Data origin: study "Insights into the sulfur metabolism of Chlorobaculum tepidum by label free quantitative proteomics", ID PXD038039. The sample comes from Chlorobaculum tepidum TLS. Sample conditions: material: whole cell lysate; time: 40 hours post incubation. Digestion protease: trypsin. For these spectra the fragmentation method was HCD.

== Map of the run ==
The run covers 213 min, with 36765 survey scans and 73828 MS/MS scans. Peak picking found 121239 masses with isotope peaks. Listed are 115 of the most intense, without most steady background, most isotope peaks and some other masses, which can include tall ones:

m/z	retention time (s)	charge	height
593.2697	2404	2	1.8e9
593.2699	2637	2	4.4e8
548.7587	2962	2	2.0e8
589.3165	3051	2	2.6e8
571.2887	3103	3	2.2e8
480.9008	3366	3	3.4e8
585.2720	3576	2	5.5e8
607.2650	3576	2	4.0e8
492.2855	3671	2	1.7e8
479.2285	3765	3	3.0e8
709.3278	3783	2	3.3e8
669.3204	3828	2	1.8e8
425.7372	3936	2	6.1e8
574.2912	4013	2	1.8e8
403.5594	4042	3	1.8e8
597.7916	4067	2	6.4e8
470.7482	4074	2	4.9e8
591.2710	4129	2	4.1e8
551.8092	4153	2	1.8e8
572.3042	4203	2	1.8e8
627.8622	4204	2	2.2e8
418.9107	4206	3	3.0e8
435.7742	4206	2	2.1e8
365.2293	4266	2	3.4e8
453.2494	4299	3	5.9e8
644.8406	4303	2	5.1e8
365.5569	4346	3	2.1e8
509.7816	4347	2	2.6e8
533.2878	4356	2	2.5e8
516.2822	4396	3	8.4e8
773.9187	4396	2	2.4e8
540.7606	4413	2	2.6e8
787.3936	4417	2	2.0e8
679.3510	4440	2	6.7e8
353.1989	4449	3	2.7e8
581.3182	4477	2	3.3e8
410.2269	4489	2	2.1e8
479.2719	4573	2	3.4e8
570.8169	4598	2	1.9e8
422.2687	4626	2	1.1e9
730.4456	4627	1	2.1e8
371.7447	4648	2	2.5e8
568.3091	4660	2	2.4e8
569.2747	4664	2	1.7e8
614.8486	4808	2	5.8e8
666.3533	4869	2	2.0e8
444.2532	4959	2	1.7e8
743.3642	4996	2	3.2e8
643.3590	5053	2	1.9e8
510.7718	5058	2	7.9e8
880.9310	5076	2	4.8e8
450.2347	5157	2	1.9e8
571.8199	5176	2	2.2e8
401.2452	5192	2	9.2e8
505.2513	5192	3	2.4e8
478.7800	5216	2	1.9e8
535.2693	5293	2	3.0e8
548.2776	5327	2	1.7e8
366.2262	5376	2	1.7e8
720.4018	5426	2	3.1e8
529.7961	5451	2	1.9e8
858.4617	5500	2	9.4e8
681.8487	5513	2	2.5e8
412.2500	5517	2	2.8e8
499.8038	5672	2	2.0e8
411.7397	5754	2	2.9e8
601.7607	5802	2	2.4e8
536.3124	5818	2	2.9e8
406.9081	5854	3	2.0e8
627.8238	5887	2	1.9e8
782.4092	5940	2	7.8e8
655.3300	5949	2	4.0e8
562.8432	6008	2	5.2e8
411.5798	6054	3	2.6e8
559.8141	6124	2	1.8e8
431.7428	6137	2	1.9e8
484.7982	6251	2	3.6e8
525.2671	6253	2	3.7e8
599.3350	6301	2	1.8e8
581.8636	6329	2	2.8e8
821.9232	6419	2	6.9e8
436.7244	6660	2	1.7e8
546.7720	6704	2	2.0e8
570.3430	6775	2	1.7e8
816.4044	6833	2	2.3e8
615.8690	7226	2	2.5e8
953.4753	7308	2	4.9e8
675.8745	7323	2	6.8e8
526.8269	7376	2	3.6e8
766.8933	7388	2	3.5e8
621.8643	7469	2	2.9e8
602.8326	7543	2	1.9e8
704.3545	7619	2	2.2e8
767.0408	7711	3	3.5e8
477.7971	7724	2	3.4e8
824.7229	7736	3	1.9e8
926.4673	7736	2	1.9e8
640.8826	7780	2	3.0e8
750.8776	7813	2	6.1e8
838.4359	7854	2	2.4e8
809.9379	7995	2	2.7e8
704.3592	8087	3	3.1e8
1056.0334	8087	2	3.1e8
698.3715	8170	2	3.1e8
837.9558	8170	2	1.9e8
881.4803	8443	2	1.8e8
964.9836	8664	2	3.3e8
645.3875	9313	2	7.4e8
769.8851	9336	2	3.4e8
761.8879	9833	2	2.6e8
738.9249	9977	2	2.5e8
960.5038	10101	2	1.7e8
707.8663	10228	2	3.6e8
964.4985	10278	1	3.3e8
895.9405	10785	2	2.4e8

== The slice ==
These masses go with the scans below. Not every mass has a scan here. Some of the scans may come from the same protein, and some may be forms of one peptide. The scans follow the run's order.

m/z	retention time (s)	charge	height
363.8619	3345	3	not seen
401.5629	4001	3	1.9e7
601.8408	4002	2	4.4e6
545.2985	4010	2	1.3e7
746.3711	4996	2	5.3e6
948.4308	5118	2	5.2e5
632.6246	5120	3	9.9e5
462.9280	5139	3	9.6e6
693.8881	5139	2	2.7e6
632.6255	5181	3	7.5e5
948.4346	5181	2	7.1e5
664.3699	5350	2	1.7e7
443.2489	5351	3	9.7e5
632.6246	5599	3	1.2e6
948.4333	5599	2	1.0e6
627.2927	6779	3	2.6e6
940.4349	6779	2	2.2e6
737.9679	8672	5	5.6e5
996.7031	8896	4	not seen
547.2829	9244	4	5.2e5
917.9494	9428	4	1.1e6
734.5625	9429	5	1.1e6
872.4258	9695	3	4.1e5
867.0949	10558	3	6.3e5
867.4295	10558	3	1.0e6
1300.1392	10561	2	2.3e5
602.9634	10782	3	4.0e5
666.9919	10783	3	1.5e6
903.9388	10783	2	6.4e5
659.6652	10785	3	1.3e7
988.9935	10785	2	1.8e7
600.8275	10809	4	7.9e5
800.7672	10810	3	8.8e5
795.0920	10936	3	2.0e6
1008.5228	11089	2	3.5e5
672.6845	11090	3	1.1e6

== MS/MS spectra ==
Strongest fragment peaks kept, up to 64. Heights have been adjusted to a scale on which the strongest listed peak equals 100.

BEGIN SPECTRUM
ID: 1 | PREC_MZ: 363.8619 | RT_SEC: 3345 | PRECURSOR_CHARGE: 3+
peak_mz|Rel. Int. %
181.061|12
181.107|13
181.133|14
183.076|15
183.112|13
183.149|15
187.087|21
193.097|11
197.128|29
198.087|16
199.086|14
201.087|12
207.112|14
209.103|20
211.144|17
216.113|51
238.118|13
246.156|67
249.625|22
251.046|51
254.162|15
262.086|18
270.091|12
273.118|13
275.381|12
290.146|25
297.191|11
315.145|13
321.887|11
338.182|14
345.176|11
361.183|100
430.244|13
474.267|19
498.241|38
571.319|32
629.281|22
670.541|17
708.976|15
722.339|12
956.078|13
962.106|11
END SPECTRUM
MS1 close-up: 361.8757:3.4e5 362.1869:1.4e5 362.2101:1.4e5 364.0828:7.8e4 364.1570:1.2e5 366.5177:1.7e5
Peak annotations: -
ID: no peptide assigned

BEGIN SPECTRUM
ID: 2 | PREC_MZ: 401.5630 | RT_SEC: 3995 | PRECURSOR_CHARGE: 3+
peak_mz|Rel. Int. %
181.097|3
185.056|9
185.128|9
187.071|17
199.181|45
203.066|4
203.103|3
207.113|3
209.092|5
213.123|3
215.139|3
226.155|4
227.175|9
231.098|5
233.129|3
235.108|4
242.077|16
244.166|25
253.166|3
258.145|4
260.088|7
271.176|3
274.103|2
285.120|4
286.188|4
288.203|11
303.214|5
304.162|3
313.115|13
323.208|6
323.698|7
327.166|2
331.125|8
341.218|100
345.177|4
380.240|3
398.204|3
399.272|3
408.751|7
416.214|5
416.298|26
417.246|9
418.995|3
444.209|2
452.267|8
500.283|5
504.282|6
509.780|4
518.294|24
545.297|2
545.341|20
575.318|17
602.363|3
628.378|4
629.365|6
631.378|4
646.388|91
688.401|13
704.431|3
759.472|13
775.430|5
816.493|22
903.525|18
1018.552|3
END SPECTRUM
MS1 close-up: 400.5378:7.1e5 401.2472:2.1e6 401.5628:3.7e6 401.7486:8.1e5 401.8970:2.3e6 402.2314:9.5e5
Peak annotations: 303.214: y2+ +RK; 416.298: y3+ +L; 545.341: y4+ +E; 646.388: y5+ +T; 323.698: y5++; 759.472: y6+ +I; 380.240: y6++; 816.493: y7+ +G; 408.751: y7++; 903.525: y8+ +S; 452.267: y8++; 1018.552: y9+ +D; 509.780: y9++; 545.297: y10++ +A; 185.128: b2+ +IA; 444.209: b5+ +DSG; 286.188: y2-NH3+; 399.272: y3-NH3+; 628.378: y5-H2O+; 629.365: y5-NH3+; 416.214: a5+; 242.077: int DSG-H2O; 258.145: int SGI; 260.088: int DSG; 274.103: int ADS; 331.125: int ADSG; 500.283: int TELR
ID: IADSGITELRK
Match confidence: 0.99

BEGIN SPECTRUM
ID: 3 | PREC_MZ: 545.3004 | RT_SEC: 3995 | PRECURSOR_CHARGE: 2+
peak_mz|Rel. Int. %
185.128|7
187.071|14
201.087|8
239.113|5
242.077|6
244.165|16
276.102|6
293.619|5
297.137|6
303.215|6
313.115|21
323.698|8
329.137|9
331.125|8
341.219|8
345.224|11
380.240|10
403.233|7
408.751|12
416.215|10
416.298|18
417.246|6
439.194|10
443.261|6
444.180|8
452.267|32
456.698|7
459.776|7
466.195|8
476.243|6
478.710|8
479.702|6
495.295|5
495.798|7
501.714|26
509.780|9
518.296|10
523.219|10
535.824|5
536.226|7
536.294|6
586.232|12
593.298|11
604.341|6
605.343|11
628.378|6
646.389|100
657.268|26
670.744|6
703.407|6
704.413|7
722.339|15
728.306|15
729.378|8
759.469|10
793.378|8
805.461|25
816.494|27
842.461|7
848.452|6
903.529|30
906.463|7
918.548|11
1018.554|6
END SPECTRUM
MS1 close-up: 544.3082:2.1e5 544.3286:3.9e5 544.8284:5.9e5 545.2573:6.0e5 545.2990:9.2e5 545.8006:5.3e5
Relative to scan 2, this peptide measures about 113.08 Da lighter. Recurring here: scan 2's y6+, y6++, y7+, y7++, y8+, y8++, y9+ and y9++. Shifted by that mass: scan 2's b5+ to 331.125 (b4+ here).
Peak annotations: 303.215: y2+ +RK; 416.298: y3+ +L; 646.389: y5+ +TE; 323.698: y5++; 759.469: y6+ +I; 380.240: y6++; 816.494: y7+ +G; 408.751: y7++; 903.529: y8+ +S; 452.267: y8++; 1018.554: y9+ +D; 509.780: y9++; 187.071: b2+ +AD; 331.125: b4+ +SG; 628.378: y5-H2O+; 443.261: y8-H2O++; 313.115: b4-H2O+; 536.294: parent-H2O++
ID: ADSGITELRK
Match confidence: 0.99

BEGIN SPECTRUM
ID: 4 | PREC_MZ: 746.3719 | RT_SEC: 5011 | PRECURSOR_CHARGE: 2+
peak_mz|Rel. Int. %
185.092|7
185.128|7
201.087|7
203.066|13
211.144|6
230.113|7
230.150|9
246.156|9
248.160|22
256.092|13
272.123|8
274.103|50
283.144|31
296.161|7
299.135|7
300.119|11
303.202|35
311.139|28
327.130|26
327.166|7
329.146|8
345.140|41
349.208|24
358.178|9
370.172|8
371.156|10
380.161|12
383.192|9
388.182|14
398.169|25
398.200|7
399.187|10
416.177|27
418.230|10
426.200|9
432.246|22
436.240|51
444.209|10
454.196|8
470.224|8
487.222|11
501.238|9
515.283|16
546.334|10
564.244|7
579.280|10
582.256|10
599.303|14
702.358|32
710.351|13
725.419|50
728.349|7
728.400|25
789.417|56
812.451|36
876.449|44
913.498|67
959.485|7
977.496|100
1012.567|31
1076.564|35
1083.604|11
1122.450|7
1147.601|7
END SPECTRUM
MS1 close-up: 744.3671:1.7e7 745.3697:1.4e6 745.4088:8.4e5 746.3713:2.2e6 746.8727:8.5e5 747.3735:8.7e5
Peak annotations: 303.202: y3+ +GVK; 432.246: y4+ +E; 579.280: y5+ +M[Oxidation]; 789.417: y7+ +PL; 876.449: y8+ +S; 977.496: y9+ +T; 1076.564: y10+ +V; 1147.601: y11+ +A; 230.113: b3+ +AAS; 345.140: b4+ +D; 416.177: b5+ +A; 515.283: y5-CH4SO+; 725.419: y7-CH4SO+; 812.451: y8-CH4SO+; 913.498: y9-CH4SO+; 959.485: y9-H2O+; 1012.567: y10-CH4SO+; 1083.604: y11-CH4SO+; 327.130: b4-H2O+; 398.169: b5-H2O+; 388.182: a5+; 256.092: int ASD-H2O; 274.103: int ASD; 358.178: int PLM[Oxidation]; 487.222: int PLM[Oxidation]E
ID: AASDAVTSPLM[Oxidation]EGVK
Match confidence: 0.99

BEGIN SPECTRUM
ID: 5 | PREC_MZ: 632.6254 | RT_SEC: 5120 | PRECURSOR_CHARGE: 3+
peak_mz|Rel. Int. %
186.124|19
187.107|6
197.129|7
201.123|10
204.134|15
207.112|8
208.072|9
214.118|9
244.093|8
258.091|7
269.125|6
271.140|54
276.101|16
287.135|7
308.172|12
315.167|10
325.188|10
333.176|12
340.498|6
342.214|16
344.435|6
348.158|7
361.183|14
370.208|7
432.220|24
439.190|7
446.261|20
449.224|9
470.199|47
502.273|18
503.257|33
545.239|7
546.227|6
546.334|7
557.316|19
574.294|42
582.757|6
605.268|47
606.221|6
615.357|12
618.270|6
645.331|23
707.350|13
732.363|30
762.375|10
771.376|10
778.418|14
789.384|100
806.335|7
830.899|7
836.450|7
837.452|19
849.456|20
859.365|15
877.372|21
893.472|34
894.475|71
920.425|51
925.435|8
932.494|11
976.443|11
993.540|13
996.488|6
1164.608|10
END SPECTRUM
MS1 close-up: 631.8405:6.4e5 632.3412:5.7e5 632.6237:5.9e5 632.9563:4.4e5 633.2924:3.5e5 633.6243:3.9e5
Peak annotations: 361.183: y3+ +GER; 432.220: y4+ +A; 503.257: y5+ +A; 574.294: y6+ +A; 645.331: y7+ +A; 732.363: y8+ +S; 789.384: y9+ +G; 920.425: y10+ +M; 201.123: b2+ +SI; 348.158: b3+ +M[Oxidation]; 806.335: b8+; 877.372: b9+ +A; 976.443: b10+ +V; 287.135: y2-NH3+; 771.376: y9-H2O+; 545.239: b5-H2O+; 546.227: b5-NH3+; 859.365: b9-H2O+; 214.118: int AAA; 244.093: int AGD; 258.091: int MGS-H2O; 276.101: int MGS
ID: SIM[Oxidation]QSAGDAVMGSAAAAGER
Match confidence: 0.99
Probably mixed in: VGNVGGAYVLEGK [z=2] - 204.134: y2+; 271.140: b3+; 333.176: y3+; 370.208: b4+; 446.261: y4+; 836.450: y8+; 893.472: y9+

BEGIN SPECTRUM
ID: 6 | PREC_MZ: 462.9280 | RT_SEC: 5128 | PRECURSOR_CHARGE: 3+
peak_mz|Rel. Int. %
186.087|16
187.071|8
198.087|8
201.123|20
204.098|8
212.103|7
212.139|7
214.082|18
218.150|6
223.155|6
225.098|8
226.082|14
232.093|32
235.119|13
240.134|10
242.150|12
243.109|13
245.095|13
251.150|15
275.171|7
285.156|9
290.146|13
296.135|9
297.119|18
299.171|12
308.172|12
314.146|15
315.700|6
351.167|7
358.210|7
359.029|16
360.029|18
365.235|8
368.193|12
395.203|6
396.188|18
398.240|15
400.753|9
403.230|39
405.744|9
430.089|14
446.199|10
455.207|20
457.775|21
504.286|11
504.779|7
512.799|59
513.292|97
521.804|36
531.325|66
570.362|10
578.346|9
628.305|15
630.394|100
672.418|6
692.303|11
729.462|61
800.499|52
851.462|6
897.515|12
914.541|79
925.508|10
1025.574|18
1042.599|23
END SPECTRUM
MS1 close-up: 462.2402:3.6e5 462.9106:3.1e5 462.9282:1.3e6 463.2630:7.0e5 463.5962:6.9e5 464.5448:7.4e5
Peak annotations: 290.146: y2+ +DR; 403.230: y3+ +L; 531.325: y4+ +K; 630.394: y5+ +V; 315.700: y5++; 729.462: y6+ +V; 365.235: y6++; 800.499: y7+ +A; 400.753: y7++; 914.541: y8+ +N; 457.775: y8++; 1042.599: y9+ +Q; 521.804: y9++; 578.346: y10++ +I; 232.093: b3+ +SGS; 897.515: y8-NH3+; 1025.574: y9-NH3+; 512.799: y9-H2O++; 513.292: y9-NH3++; 214.082: b3-H2O+; 204.098: a3+; 186.087: int NA; 201.123: int SI; 242.150: int IQ; 243.109: int QN; 285.156: int NAV; 314.146: int QNA
ID: SGSIQNAVVKLDR
Match confidence: 0.99

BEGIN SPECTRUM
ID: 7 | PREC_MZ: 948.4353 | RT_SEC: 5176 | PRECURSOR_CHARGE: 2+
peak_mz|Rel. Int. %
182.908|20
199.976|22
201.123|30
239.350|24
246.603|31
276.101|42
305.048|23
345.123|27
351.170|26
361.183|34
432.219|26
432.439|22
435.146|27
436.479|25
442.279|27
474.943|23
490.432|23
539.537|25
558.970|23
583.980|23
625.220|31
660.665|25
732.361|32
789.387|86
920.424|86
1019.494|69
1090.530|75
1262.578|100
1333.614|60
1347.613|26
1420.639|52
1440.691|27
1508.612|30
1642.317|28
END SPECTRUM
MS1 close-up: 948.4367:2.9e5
Same neutral mass as scan 5, at another charge. The peaks in common include scan 5's b2+, y3+, y4+, y8+, y9+ and y10+.
Peak annotations: 361.183: y3+ +GER; 432.219: y4+ +A; 732.361: y8+; 789.387: y9+ +G; 920.424: y10+ +M; 1019.494: y11+ +V; 1090.530: y12+ +A; 1262.578: y14+ +GD; 1333.614: y15+ +A; 1420.639: y16+ +S; 201.123: b2+ +SI; 276.101: int M[Oxidation]Q
ID: SIM[Oxidation]QSAGDAVMGSAAAAGER
Match confidence: 0.99

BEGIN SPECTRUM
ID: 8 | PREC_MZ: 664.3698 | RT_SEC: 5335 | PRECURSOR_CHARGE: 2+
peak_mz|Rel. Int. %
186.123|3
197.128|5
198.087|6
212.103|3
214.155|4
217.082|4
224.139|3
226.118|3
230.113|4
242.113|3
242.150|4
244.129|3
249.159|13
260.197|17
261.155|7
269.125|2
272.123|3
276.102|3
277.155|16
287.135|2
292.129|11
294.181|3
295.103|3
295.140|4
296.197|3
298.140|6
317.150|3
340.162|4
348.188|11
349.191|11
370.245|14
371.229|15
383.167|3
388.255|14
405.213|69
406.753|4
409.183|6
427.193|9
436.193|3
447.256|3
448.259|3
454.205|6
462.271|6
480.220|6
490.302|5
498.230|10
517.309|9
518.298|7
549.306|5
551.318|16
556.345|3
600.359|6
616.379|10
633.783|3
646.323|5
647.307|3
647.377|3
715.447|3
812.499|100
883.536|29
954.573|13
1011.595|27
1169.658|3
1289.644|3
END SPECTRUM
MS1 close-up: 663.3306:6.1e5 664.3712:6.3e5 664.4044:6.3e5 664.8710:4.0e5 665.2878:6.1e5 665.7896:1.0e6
Peak annotations: 517.309: y5+; 616.379: y6+ +V; 715.447: y7+ +V; 812.499: y8+ +P; 406.753: y8++; 883.536: y9+ +A; 954.573: y10+ +A; 1011.595: y11+ +G; 1169.658: y13+ +GT; 198.087: b3-H2O+; 427.193: b6-H2O+; 498.230: b7-H2O+; 212.103: int TGA-H2O; 230.113: int TGA; 287.135: int GTGA; 296.197: int PVV; 371.229: int VASI
ID: GTGTGAAPVVASIAR
Match confidence: 0.99

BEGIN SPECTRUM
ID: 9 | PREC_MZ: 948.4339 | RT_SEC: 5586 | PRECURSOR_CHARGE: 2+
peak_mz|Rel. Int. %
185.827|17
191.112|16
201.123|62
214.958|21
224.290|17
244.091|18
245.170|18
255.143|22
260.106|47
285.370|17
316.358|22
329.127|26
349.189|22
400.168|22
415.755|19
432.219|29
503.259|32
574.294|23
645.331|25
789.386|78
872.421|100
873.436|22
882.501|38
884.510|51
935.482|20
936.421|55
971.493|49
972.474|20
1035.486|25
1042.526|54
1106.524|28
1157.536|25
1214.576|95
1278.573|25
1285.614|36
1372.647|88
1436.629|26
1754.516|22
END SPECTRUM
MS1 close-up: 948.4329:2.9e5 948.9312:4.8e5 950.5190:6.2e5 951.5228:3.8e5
Same neutral mass as scan 5, in a different charge state, but 8 min later. A modification may sit on another residue here, which would move the fragments between the two sites. The peaks in common include that scan's b2+, y4+, y5+, y6+, y7+ and y9+.
Peak annotations: 432.219: y4+; 503.259: y5+ +A; 574.294: y6+ +A; 645.331: y7+ +A; 789.386: y9+ +GS; 936.421: y10+ +M[Oxidation]; 1035.486: y11+ +V; 1106.524: y12+ +A; 1278.573: y14+ +GD; 1436.629: y16+ +SA; 201.123: b2+ +SI; 872.421: y10-CH4SO+; 971.493: y11-CH4SO+; 1042.526: y12-CH4SO+; 1214.576: y14-CH4SO+; 1285.614: y15-CH4SO+; 1372.647: y16-CH4SO+; 244.091: int AGD
ID: SIMQSAGDAVM[Oxidation]GSAAAAGER
Match confidence: 0.99

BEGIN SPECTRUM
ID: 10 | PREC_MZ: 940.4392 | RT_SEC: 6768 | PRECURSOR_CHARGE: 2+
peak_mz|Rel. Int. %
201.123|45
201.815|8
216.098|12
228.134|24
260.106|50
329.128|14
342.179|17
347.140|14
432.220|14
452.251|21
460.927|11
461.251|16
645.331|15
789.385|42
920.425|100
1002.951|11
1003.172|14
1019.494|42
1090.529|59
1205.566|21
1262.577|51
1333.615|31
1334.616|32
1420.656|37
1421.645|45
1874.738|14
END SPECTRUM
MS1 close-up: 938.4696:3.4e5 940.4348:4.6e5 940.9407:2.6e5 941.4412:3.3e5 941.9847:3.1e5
Against scan 9, this peptide measures about 15.99 Da lighter. Recurring here: that scan's b2+, y4+, y7+ and y9+. Moved by the same mass: scan 9's y10+ to 920.425, y11+ to 1019.494, y12+ to 1090.529, y14+ to 1262.577, y16+ to 1420.656.
Peak annotations: 432.220: y4+; 645.331: y7+ +AAA; 789.385: y9+ +GS; 920.425: y10+ +M; 1019.494: y11+ +V; 1090.529: y12+ +A; 1205.566: y13+ +D; 1262.577: y14+ +G; 1333.615: y15+ +A; 1420.656: y16+ +S; 201.123: b2+ +SI; 216.098: int QS; 260.106: int MQ; 329.128: int MQS-H2O; 347.140: int MQS; 1334.616: y15+ iso1
ID: SIMQSAGDAVMGSAAAAGER
Match confidence: 0.99

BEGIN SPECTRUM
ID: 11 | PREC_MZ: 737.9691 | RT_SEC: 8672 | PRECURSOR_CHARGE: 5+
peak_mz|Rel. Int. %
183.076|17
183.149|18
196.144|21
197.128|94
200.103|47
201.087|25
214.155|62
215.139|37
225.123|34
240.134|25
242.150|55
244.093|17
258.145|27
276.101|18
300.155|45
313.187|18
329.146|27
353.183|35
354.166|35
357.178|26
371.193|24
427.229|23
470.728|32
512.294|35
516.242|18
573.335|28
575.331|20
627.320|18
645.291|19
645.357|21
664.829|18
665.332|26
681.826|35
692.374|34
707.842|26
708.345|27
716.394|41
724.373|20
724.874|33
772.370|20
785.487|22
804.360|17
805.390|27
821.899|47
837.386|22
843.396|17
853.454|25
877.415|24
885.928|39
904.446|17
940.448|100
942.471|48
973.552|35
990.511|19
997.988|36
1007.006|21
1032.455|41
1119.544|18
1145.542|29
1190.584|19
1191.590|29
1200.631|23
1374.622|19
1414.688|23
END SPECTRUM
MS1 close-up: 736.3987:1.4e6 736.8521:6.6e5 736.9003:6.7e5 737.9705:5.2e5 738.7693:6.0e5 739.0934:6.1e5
Peak annotations: 645.357: y5+; 716.394: y6+ +A; 853.454: y7+ +H; 427.229: y7++; 990.511: y8+ +H; 1119.544: y9+ +E; 1190.584: y10+ +A; 1414.688: y12+ +SH; 707.842: y12++; 821.899: y14++ +DI; 885.928: y15++ +Q; 942.471: y16++ +L; 242.150: b2+ +QI; 371.193: b3+ +E; 258.145: y2-NH3+; 877.415: y15-NH3++; 997.988: y17-NH3++; 225.123: b2-NH3+; 353.183: b3-H2O+; 354.166: b3-NH3+; 516.242: b4-H2O+; 645.291: b5-H2O+; 1032.455: b8-NH3+; 1145.542: b9-NH3+; 772.370: b13-H2O++; 214.155: a2+; 183.076: int AE-H2O; 200.103: int AQ; 201.087: int AE; 244.093: int QD; 313.187: int IAQ; 329.146: int QAE; 357.178: int LQD; 708.345: y12++ iso1
ID: QIEYEEKEIAQAEIQLQDISHAEHHAQELQK
Match confidence: 0.90
Probably mixed in: LGELFEETDRTWM[Oxidation]AGM[Oxidation]LPTDDHLSR [z=4] - 300.155: b3+; 512.294: y4+; 627.320: y5+; 843.396: y7+; 940.448: y8+

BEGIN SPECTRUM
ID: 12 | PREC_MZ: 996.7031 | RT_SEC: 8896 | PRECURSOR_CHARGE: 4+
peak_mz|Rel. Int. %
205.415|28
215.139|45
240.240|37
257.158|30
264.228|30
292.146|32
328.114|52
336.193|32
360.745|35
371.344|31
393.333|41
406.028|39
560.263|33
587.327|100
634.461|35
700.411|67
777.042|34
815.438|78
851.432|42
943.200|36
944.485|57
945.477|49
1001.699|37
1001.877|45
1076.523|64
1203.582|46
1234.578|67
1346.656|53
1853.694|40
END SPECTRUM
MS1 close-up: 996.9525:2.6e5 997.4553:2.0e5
Peak annotations: 587.327: y5+; 700.411: y6+ +L; 815.438: y7+ +D; 944.485: y8+ +E; 1203.582: y10+ +QM; 1346.656: b11+; 257.158: y2-NH3+; 215.139: a2+; 328.114: int PDD
ID: ELIAENRYDEISEEM[Oxidation]M[Oxidation]PDDVLQQQMEDLGQQVR
Match confidence: 0.55

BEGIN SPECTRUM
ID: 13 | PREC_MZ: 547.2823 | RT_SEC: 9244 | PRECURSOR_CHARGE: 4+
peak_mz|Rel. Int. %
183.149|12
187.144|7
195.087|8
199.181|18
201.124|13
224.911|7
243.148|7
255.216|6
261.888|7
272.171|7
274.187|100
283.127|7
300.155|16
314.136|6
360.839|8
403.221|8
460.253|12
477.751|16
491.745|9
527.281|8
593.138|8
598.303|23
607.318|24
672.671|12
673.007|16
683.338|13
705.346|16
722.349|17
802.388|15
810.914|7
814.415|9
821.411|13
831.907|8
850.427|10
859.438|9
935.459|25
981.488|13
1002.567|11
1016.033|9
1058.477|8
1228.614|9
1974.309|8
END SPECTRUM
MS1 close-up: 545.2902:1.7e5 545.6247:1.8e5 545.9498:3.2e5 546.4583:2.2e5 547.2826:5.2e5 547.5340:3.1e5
Peak annotations: 274.187: y2+ +VR; 460.253: y4+ +AD; 607.318: y5+ +F; 722.349: y6+ +D; 821.411: y7+ +V; 935.459: y8+ +N; 1228.614: y11+ +GHV; 683.338: y12++ +H; 802.388: y14++ +TH; 672.671: y18+++; 527.281: b15+++; 850.427: y15-NH3++; 195.087: int HG; 300.155: int IAD; 673.007: y18+++ iso1
ID: GIADIITHHGHVNVDFADVR
Match confidence: 0.99

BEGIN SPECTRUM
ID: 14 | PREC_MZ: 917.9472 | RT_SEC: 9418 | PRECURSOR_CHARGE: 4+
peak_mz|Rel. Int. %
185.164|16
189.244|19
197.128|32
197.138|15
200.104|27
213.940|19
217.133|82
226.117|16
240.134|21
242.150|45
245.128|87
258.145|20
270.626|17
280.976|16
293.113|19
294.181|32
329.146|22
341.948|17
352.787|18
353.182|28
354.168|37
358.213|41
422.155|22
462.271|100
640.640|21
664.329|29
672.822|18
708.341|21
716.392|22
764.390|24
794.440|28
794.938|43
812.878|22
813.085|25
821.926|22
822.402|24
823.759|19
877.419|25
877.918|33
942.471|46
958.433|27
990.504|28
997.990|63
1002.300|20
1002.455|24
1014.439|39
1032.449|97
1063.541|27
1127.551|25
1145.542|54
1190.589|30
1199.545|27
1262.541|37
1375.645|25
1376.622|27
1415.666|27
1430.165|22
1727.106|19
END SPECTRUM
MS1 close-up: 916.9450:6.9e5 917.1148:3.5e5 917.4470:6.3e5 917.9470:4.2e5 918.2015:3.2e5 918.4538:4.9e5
Compared with scan 11, this peptide measures about 17.05 Da lighter. The peaks in common include that scan's y6+, y8+, y10+ and y16++.
Peak annotations: 716.392: y6+; 990.504: y8+ +HH; 1190.589: y10+ +AE; 664.329: y11++ +H; 764.390: y13++ +IS; 942.471: y16++ +LQD; 1127.551: y19++ +EIQ; 354.168: b3+ +[Gln->pyro-Glu]-QIE; 1032.449: b8+; 1145.542: b9+ +I; 672.822: b11++ +AQ; 1415.666: b12+ +A; 708.341: b12++; 258.145: y2-NH3+; 877.419: y15-NH3++; 997.990: y17-NH3++; 1014.439: b8-H2O+; 1199.545: b10-NH3+; 197.128: a2+; 329.146: int QAE; 422.155: int EYE; 877.918: y15-NH3++ iso1
ID: [Gln->pyro-Glu]-QIEYEEKEIAQAEIQLQDISHAEHHAQELQK
Match confidence: 0.90

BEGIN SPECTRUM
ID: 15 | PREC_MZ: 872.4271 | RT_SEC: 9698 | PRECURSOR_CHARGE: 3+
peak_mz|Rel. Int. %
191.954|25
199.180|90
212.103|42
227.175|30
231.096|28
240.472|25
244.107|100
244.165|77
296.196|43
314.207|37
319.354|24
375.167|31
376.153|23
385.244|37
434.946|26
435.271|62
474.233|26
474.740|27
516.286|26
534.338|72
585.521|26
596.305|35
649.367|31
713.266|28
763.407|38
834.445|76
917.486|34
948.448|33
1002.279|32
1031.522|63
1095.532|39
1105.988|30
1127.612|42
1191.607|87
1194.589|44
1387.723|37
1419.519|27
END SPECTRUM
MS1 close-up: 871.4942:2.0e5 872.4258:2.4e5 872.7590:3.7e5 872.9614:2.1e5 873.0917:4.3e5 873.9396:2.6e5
Peak annotations: 435.271: y3+ +LFR; 534.338: y4+ +V; 649.367: y5+ +D; 763.407: y6+ +N; 834.445: y7+ +A; 1095.532: y9+ +NM[Oxidation]; 227.175: b2+ +IL; 314.207: b3+ +S; 917.486: y8-CH4SO+; 1031.522: y9-CH4SO+; 1194.589: y10-CH4SO+; 296.196: b3-H2O+; 199.180: a2+; 385.244: int LSIA
ID: ILSIADEGVSATEAYNM[Oxidation]ANDVLFR
Match confidence: 0.90

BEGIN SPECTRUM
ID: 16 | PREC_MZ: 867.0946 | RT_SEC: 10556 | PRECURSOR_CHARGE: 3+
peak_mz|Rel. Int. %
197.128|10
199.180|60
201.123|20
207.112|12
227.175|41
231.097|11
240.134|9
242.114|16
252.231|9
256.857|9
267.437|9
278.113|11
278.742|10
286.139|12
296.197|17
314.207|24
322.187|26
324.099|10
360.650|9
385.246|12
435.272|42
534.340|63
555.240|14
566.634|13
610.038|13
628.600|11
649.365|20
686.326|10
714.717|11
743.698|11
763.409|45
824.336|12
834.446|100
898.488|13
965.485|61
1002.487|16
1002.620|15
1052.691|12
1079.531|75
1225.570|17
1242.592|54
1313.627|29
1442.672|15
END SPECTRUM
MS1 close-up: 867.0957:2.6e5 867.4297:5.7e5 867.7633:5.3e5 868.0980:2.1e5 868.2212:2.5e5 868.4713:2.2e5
Relative to scan 15, this peptide measures about 16.00 Da lighter. Recurring here: that scan's b2+, b3+, y3+, y4+, y5+, y6+ and y7+. Moved by the same mass: scan 15's y9+ to 1079.531.
Peak annotations: 322.187: y2+ +FR; 435.272: y3+ +L; 534.340: y4+ +V; 649.365: y5+ +D; 763.409: y6+ +N; 834.446: y7+ +A; 965.485: y8+ +M; 1079.531: y9+ +N; 1242.592: y10+ +Y; 1313.627: y11+ +A; 1442.672: y12+ +E; 227.175: b2+ +IL; 314.207: b3+ +S; 898.488: b9+; 1225.570: y10-NH3+; 296.197: b3-H2O+; 199.180: a2+; 201.123: int LS; 231.097: int TE; 278.113: int YN; 286.139: int EGV; 385.246: int LSIA
ID: ILSIADEGVSATEAYNMANDVLFR
Match confidence: 0.99

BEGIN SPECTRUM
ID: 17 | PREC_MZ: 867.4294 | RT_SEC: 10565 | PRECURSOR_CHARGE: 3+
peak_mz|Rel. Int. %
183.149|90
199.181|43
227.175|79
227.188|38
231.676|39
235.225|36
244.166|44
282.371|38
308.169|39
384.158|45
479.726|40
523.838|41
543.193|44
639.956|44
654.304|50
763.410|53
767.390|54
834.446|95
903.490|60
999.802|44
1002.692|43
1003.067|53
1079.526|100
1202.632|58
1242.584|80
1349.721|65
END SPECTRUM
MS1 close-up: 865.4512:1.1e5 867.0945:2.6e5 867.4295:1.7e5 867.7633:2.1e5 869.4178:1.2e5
Peak annotations: 763.410: y6+; 834.446: y7+ +A; 1079.526: y9+ +NM; 1242.584: y10+ +Y; 227.175: b2+ +IL; 199.181: a2+
ID: ILSIADEGVSATEAYNMANDVLFR via the M+1 peak
Match confidence: 0.60

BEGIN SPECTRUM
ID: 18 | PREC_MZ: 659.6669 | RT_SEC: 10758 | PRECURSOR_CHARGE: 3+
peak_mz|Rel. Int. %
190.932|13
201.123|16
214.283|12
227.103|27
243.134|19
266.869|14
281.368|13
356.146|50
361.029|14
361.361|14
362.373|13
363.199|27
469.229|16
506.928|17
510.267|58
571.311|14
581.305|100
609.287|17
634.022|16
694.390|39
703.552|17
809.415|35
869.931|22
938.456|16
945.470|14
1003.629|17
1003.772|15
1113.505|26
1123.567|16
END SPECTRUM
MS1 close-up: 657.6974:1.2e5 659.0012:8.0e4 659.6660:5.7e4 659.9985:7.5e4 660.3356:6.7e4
Peak annotations: 363.199: y3+ +TSR; 510.267: y4+ +F; 581.305: y5+ +A; 694.390: y6+ +L; 809.415: y7+ +D; 938.456: y8+ +E; 356.146: int PEE; 469.229: int LPEE
ID: GLPEEISALEEDLAFTSR
Match confidence: 0.90

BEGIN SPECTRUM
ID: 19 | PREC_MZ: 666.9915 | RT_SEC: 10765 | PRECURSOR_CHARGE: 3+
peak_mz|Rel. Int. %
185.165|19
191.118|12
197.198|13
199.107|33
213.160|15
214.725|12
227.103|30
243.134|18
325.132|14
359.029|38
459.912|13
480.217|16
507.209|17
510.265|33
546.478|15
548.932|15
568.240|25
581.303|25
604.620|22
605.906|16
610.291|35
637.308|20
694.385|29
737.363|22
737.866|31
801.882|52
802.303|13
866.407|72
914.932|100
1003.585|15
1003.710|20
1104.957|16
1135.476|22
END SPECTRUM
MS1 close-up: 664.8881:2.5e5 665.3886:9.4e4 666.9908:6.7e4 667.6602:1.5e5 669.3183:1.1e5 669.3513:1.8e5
Peak annotations: 510.265: y4+; 581.303: y5+ +A; 694.385: y6+ +L; 637.308: y11++; 737.363: y13++ +IS; 801.882: y14++ +E; 866.407: y15++ +E; 914.932: y16++ +P; 610.291: y16+++; 199.107: int PE-CO; 227.103: int PE; 243.134: int EI; 737.866: y13++ iso1
ID: GLPEEISALEEDLAFTSR and a sodium ion in place of a proton (+21.982 Da), position not fixed by the fragments
Match confidence: 0.40

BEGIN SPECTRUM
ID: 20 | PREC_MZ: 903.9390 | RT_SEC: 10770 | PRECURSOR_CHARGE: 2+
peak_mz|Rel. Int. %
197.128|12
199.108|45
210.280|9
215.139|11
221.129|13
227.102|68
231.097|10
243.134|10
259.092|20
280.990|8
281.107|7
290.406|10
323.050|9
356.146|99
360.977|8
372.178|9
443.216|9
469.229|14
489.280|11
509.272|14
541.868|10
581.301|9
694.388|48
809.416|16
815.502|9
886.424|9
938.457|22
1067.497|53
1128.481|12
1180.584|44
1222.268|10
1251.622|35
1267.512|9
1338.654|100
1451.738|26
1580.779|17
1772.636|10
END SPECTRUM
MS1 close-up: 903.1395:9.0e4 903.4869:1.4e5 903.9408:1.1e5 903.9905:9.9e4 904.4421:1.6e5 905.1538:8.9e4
Relative to scan 18, this peptide measures about 170.12 Da lighter. The peaks in common include scan 18's y5+, y6+, y7+ and y8+.
Peak annotations: 581.301: y5+; 694.388: y6+ +L; 809.416: y7+ +D; 938.457: y8+ +E; 1067.497: y9+ +E; 1180.584: y10+ +L; 1251.622: y11+ +A; 1338.654: y12+ +S; 1451.738: y13+ +I; 1580.779: y14+ +E; 227.102: b2+ +PE; 356.146: b3+ +E; 469.229: b4+ +I; 199.108: a2+; 215.139: int EI-CO; 231.097: int EE-CO; 243.134: int EI; 259.092: int EE; 372.178: int EEI; 443.216: int ALEE
ID: PEEISALEEDLAFTSR
Match confidence: 0.99

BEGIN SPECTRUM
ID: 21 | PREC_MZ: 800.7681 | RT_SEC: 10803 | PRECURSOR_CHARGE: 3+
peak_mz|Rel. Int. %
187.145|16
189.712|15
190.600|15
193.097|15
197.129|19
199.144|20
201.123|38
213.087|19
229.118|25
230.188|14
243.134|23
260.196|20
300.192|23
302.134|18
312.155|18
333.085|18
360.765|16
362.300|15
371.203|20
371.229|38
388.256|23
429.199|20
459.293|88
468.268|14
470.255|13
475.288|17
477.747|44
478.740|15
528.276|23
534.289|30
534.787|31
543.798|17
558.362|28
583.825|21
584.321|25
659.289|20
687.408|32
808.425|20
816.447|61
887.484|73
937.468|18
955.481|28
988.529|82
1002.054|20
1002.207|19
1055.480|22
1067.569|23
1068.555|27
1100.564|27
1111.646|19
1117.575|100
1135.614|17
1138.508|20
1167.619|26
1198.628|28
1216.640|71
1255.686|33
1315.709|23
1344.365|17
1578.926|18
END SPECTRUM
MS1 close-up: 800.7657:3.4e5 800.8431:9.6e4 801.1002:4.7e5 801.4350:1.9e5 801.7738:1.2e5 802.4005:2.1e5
Peak annotations: 260.196: y2+ +LK; 388.256: y3+ +Q; 459.293: y4+ +A; 558.362: y5+ +V; 687.408: y6+ +E; 816.447: y7+ +E; 887.484: y8+ +A; 988.529: y9+ +T; 1117.575: y10+ +E; 1216.640: y11+ +V; 1315.709: y12+ +V; 371.229: y3-NH3+; 1198.628: y11-H2O+; 955.481: b8-NH3+; 477.747: b8-H2O++; 1067.569: b9-H2O+; 1068.555: b9-NH3+; 534.289: b9-H2O++; 534.787: b9-NH3++; 1167.619: b10-NH3+; 583.825: b10-H2O++; 584.321: b10-NH3++; 199.144: int VV; 201.123: int SI; 229.118: int VE; 243.134: int EL; 300.192: int SIV; 302.134: int ETA; 429.199: int AEEV
ID: QKKEELESIVVETAEEVAQLK
Match confidence: 0.99

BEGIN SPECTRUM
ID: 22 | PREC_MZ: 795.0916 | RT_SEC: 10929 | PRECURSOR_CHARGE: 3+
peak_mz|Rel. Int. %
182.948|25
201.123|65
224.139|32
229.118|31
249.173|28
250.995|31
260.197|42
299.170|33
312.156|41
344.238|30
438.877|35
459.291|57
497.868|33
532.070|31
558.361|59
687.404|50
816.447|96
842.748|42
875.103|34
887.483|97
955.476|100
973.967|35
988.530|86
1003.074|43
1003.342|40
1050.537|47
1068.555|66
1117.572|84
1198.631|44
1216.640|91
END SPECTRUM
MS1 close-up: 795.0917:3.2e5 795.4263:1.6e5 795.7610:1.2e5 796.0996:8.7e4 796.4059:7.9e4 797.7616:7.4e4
Relative to scan 21, this peptide measures about 17.03 Da lighter. The peaks in common include scan 21's y4+, y5+, y6+, y7+, y8+, y9+, y10+ and y11+.
Peak annotations: 260.197: y2+ +LK; 459.291: y4+ +AQ; 558.361: y5+ +V; 687.404: y6+ +E; 816.447: y7+ +E; 887.483: y8+ +A; 988.530: y9+ +T; 1117.572: y10+ +E; 1216.640: y11+ +V; 955.476: b8+; 1068.555: b9+ +I; 1198.631: y11-H2O+; 1050.537: b9-H2O+; 201.123: int SI; 229.118: int VE; 299.170: int VAQ
ID: [Gln->pyro-Glu]-QKKEELESIVVETAEEVAQLK
Match confidence: 0.99

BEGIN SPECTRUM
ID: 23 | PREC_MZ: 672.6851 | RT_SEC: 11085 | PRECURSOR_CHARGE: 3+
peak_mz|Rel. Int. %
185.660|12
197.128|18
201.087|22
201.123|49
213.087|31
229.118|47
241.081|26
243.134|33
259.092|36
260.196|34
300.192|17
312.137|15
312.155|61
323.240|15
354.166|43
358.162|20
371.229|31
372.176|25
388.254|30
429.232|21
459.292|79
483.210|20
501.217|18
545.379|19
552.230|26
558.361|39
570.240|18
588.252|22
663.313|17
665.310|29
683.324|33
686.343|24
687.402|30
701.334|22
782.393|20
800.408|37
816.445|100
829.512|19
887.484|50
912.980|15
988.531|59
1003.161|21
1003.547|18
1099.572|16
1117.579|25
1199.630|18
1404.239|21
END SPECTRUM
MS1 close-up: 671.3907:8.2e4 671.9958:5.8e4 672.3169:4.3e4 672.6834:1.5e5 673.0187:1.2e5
Compared with scan 21, the neutral mass is about 384.25 Da lighter. The peaks in common include scan 21's y3+, y4+, y5+, y6+, y7+, y8+, y9+ and y10+.
Peak annotations: 260.196: y2+ +LK; 388.254: y3+ +Q; 459.292: y4+ +A; 558.361: y5+ +V; 687.402: y6+ +E; 816.445: y7+ +E; 887.484: y8+ +A; 988.531: y9+ +T; 1117.579: y10+ +E; 259.092: b2+ +EE; 372.176: b3+ +L; 501.217: b4+ +E; 588.252: b5+ +S; 701.334: b6+ +I; 800.408: b7+ +V; 371.229: y3-NH3+; 1099.572: y10-H2O+; 241.081: b2-H2O+; 354.166: b3-H2O+; 483.210: b4-H2O+; 570.240: b5-H2O+; 683.324: b6-H2O+; 782.393: b7-H2O+; 201.087: int AE; 201.123: int SI; 229.118: int VE; 243.134: int EL; 300.192: int SIV; 358.162: int EEV; 429.232: int ESIV
ID: EELESIVVETAEEVAQLK
Match confidence: 0.99

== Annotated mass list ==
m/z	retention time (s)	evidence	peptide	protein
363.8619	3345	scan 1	unassigned	-
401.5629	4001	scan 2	IADSGITELRK	ftsZ
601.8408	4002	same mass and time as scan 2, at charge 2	IADSGITELRK	ftsZ
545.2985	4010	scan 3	ADSGITELRK	ftsZ
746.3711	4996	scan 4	AASDAVTSPLM[Oxidation]EGVK	ftsZ
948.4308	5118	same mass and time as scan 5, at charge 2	SIM[Oxidation]QSAGDAVMGSAAAAGER	ftsZ
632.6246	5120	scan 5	SIM[Oxidation]QSAGDAVMGSAAAAGER	ftsZ
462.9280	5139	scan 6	SGSIQNAVVKLDR	C4-type zinc ribbon domain-containing protein (Q8KCN8)
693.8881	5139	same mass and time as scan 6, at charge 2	SGSIQNAVVKLDR	C4-type zinc ribbon domain-containing protein (Q8KCN8)
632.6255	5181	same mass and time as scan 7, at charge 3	SIM[Oxidation]QSAGDAVMGSAAAAGER	ftsZ
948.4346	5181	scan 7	SIM[Oxidation]QSAGDAVMGSAAAAGER	ftsZ
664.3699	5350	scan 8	GTGTGAAPVVASIAR	ftsZ
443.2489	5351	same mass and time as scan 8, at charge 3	GTGTGAAPVVASIAR	ftsZ
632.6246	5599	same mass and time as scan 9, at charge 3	SIMQSAGDAVM[Oxidation]GSAAAAGER	ftsZ
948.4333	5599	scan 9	SIMQSAGDAVM[Oxidation]GSAAAAGER	ftsZ
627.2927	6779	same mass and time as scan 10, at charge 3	SIMQSAGDAVMGSAAAAGER	ftsZ
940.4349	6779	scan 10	SIMQSAGDAVMGSAAAAGER	ftsZ
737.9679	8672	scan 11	QIEYEEKEIAQAEIQLQDISHAEHHAQELQK	C4-type zinc ribbon domain-containing protein (Q8KCN8)
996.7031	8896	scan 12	ELIAENRYDEISEEM[Oxidation]M[Oxidation]PDDVLQQQMEDLGQQVR (uncertain)	C4-type zinc ribbon domain-containing protein (Q8KCN8), if the peptide is right
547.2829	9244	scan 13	GIADIITHHGHVNVDFADVR	ftsZ
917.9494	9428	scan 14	[Gln->pyro-Glu]-QIEYEEKEIAQAEIQLQDISHAEHHAQELQK	C4-type zinc ribbon domain-containing protein (Q8KCN8)
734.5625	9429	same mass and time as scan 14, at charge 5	[Gln->pyro-Glu]-QIEYEEKEIAQAEIQLQDISHAEHHAQELQK	C4-type zinc ribbon domain-containing protein (Q8KCN8)
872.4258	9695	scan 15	ILSIADEGVSATEAYNM[Oxidation]ANDVLFR	ftsZ
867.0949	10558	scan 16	ILSIADEGVSATEAYNMANDVLFR	ftsZ
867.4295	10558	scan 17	ILSIADEGVSATEAYNMANDVLFR via the M+1 peak (uncertain)	ftsZ, if the peptide is right
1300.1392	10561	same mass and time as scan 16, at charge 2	ILSIADEGVSATEAYNMANDVLFR	ftsZ
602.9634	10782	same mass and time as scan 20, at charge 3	PEEISALEEDLAFTSR	C4-type zinc ribbon domain-containing protein (Q8KCN8)
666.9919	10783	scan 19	GLPEEISALEEDLAFTSR + a sodium ion in place of a proton (+21.982 Da) (site open) (only a guess)	C4-type zinc ribbon domain-containing protein (Q8KCN8), if the peptide is right
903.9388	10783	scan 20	PEEISALEEDLAFTSR	C4-type zinc ribbon domain-containing protein (Q8KCN8)
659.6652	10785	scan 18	GLPEEISALEEDLAFTSR	C4-type zinc ribbon domain-containing protein (Q8KCN8)
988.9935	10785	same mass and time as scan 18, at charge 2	GLPEEISALEEDLAFTSR	C4-type zinc ribbon domain-containing protein (Q8KCN8)
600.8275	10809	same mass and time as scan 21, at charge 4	QKKEELESIVVETAEEVAQLK	C4-type zinc ribbon domain-containing protein (Q8KCN8)
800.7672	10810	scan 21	QKKEELESIVVETAEEVAQLK	C4-type zinc ribbon domain-containing protein (Q8KCN8)
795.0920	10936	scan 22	[Gln->pyro-Glu]-QKKEELESIVVETAEEVAQLK	C4-type zinc ribbon domain-containing protein (Q8KCN8)
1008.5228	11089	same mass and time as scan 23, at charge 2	EELESIVVETAEEVAQLK	C4-type zinc ribbon domain-containing protein (Q8KCN8)
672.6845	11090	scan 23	EELESIVVETAEEVAQLK	C4-type zinc ribbon domain-containing protein (Q8KCN8)

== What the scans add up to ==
- Scans 2, 3, 4, 5, 7, 8, 9, 10, 13, 15 and 16: 7 peptides of Cell division protein FtsZ (ftsZ, Q8KGD8). These scans cover residues 114-128, 152-162, 175-198, 202-241 and 246-260 of its 434 residues. Scan 17 may belong here too.
- Scans 6, 11, 14, 18, 20, 21, 22 and 23: 6 peptides of C4-type zinc ribbon domain-containing protein (CT1375, Q8KCN8). These scans cover residues 11-28, 80-110, 147-167 and 193-205 of its 253 residues. Scans 12 and 19 may belong here too.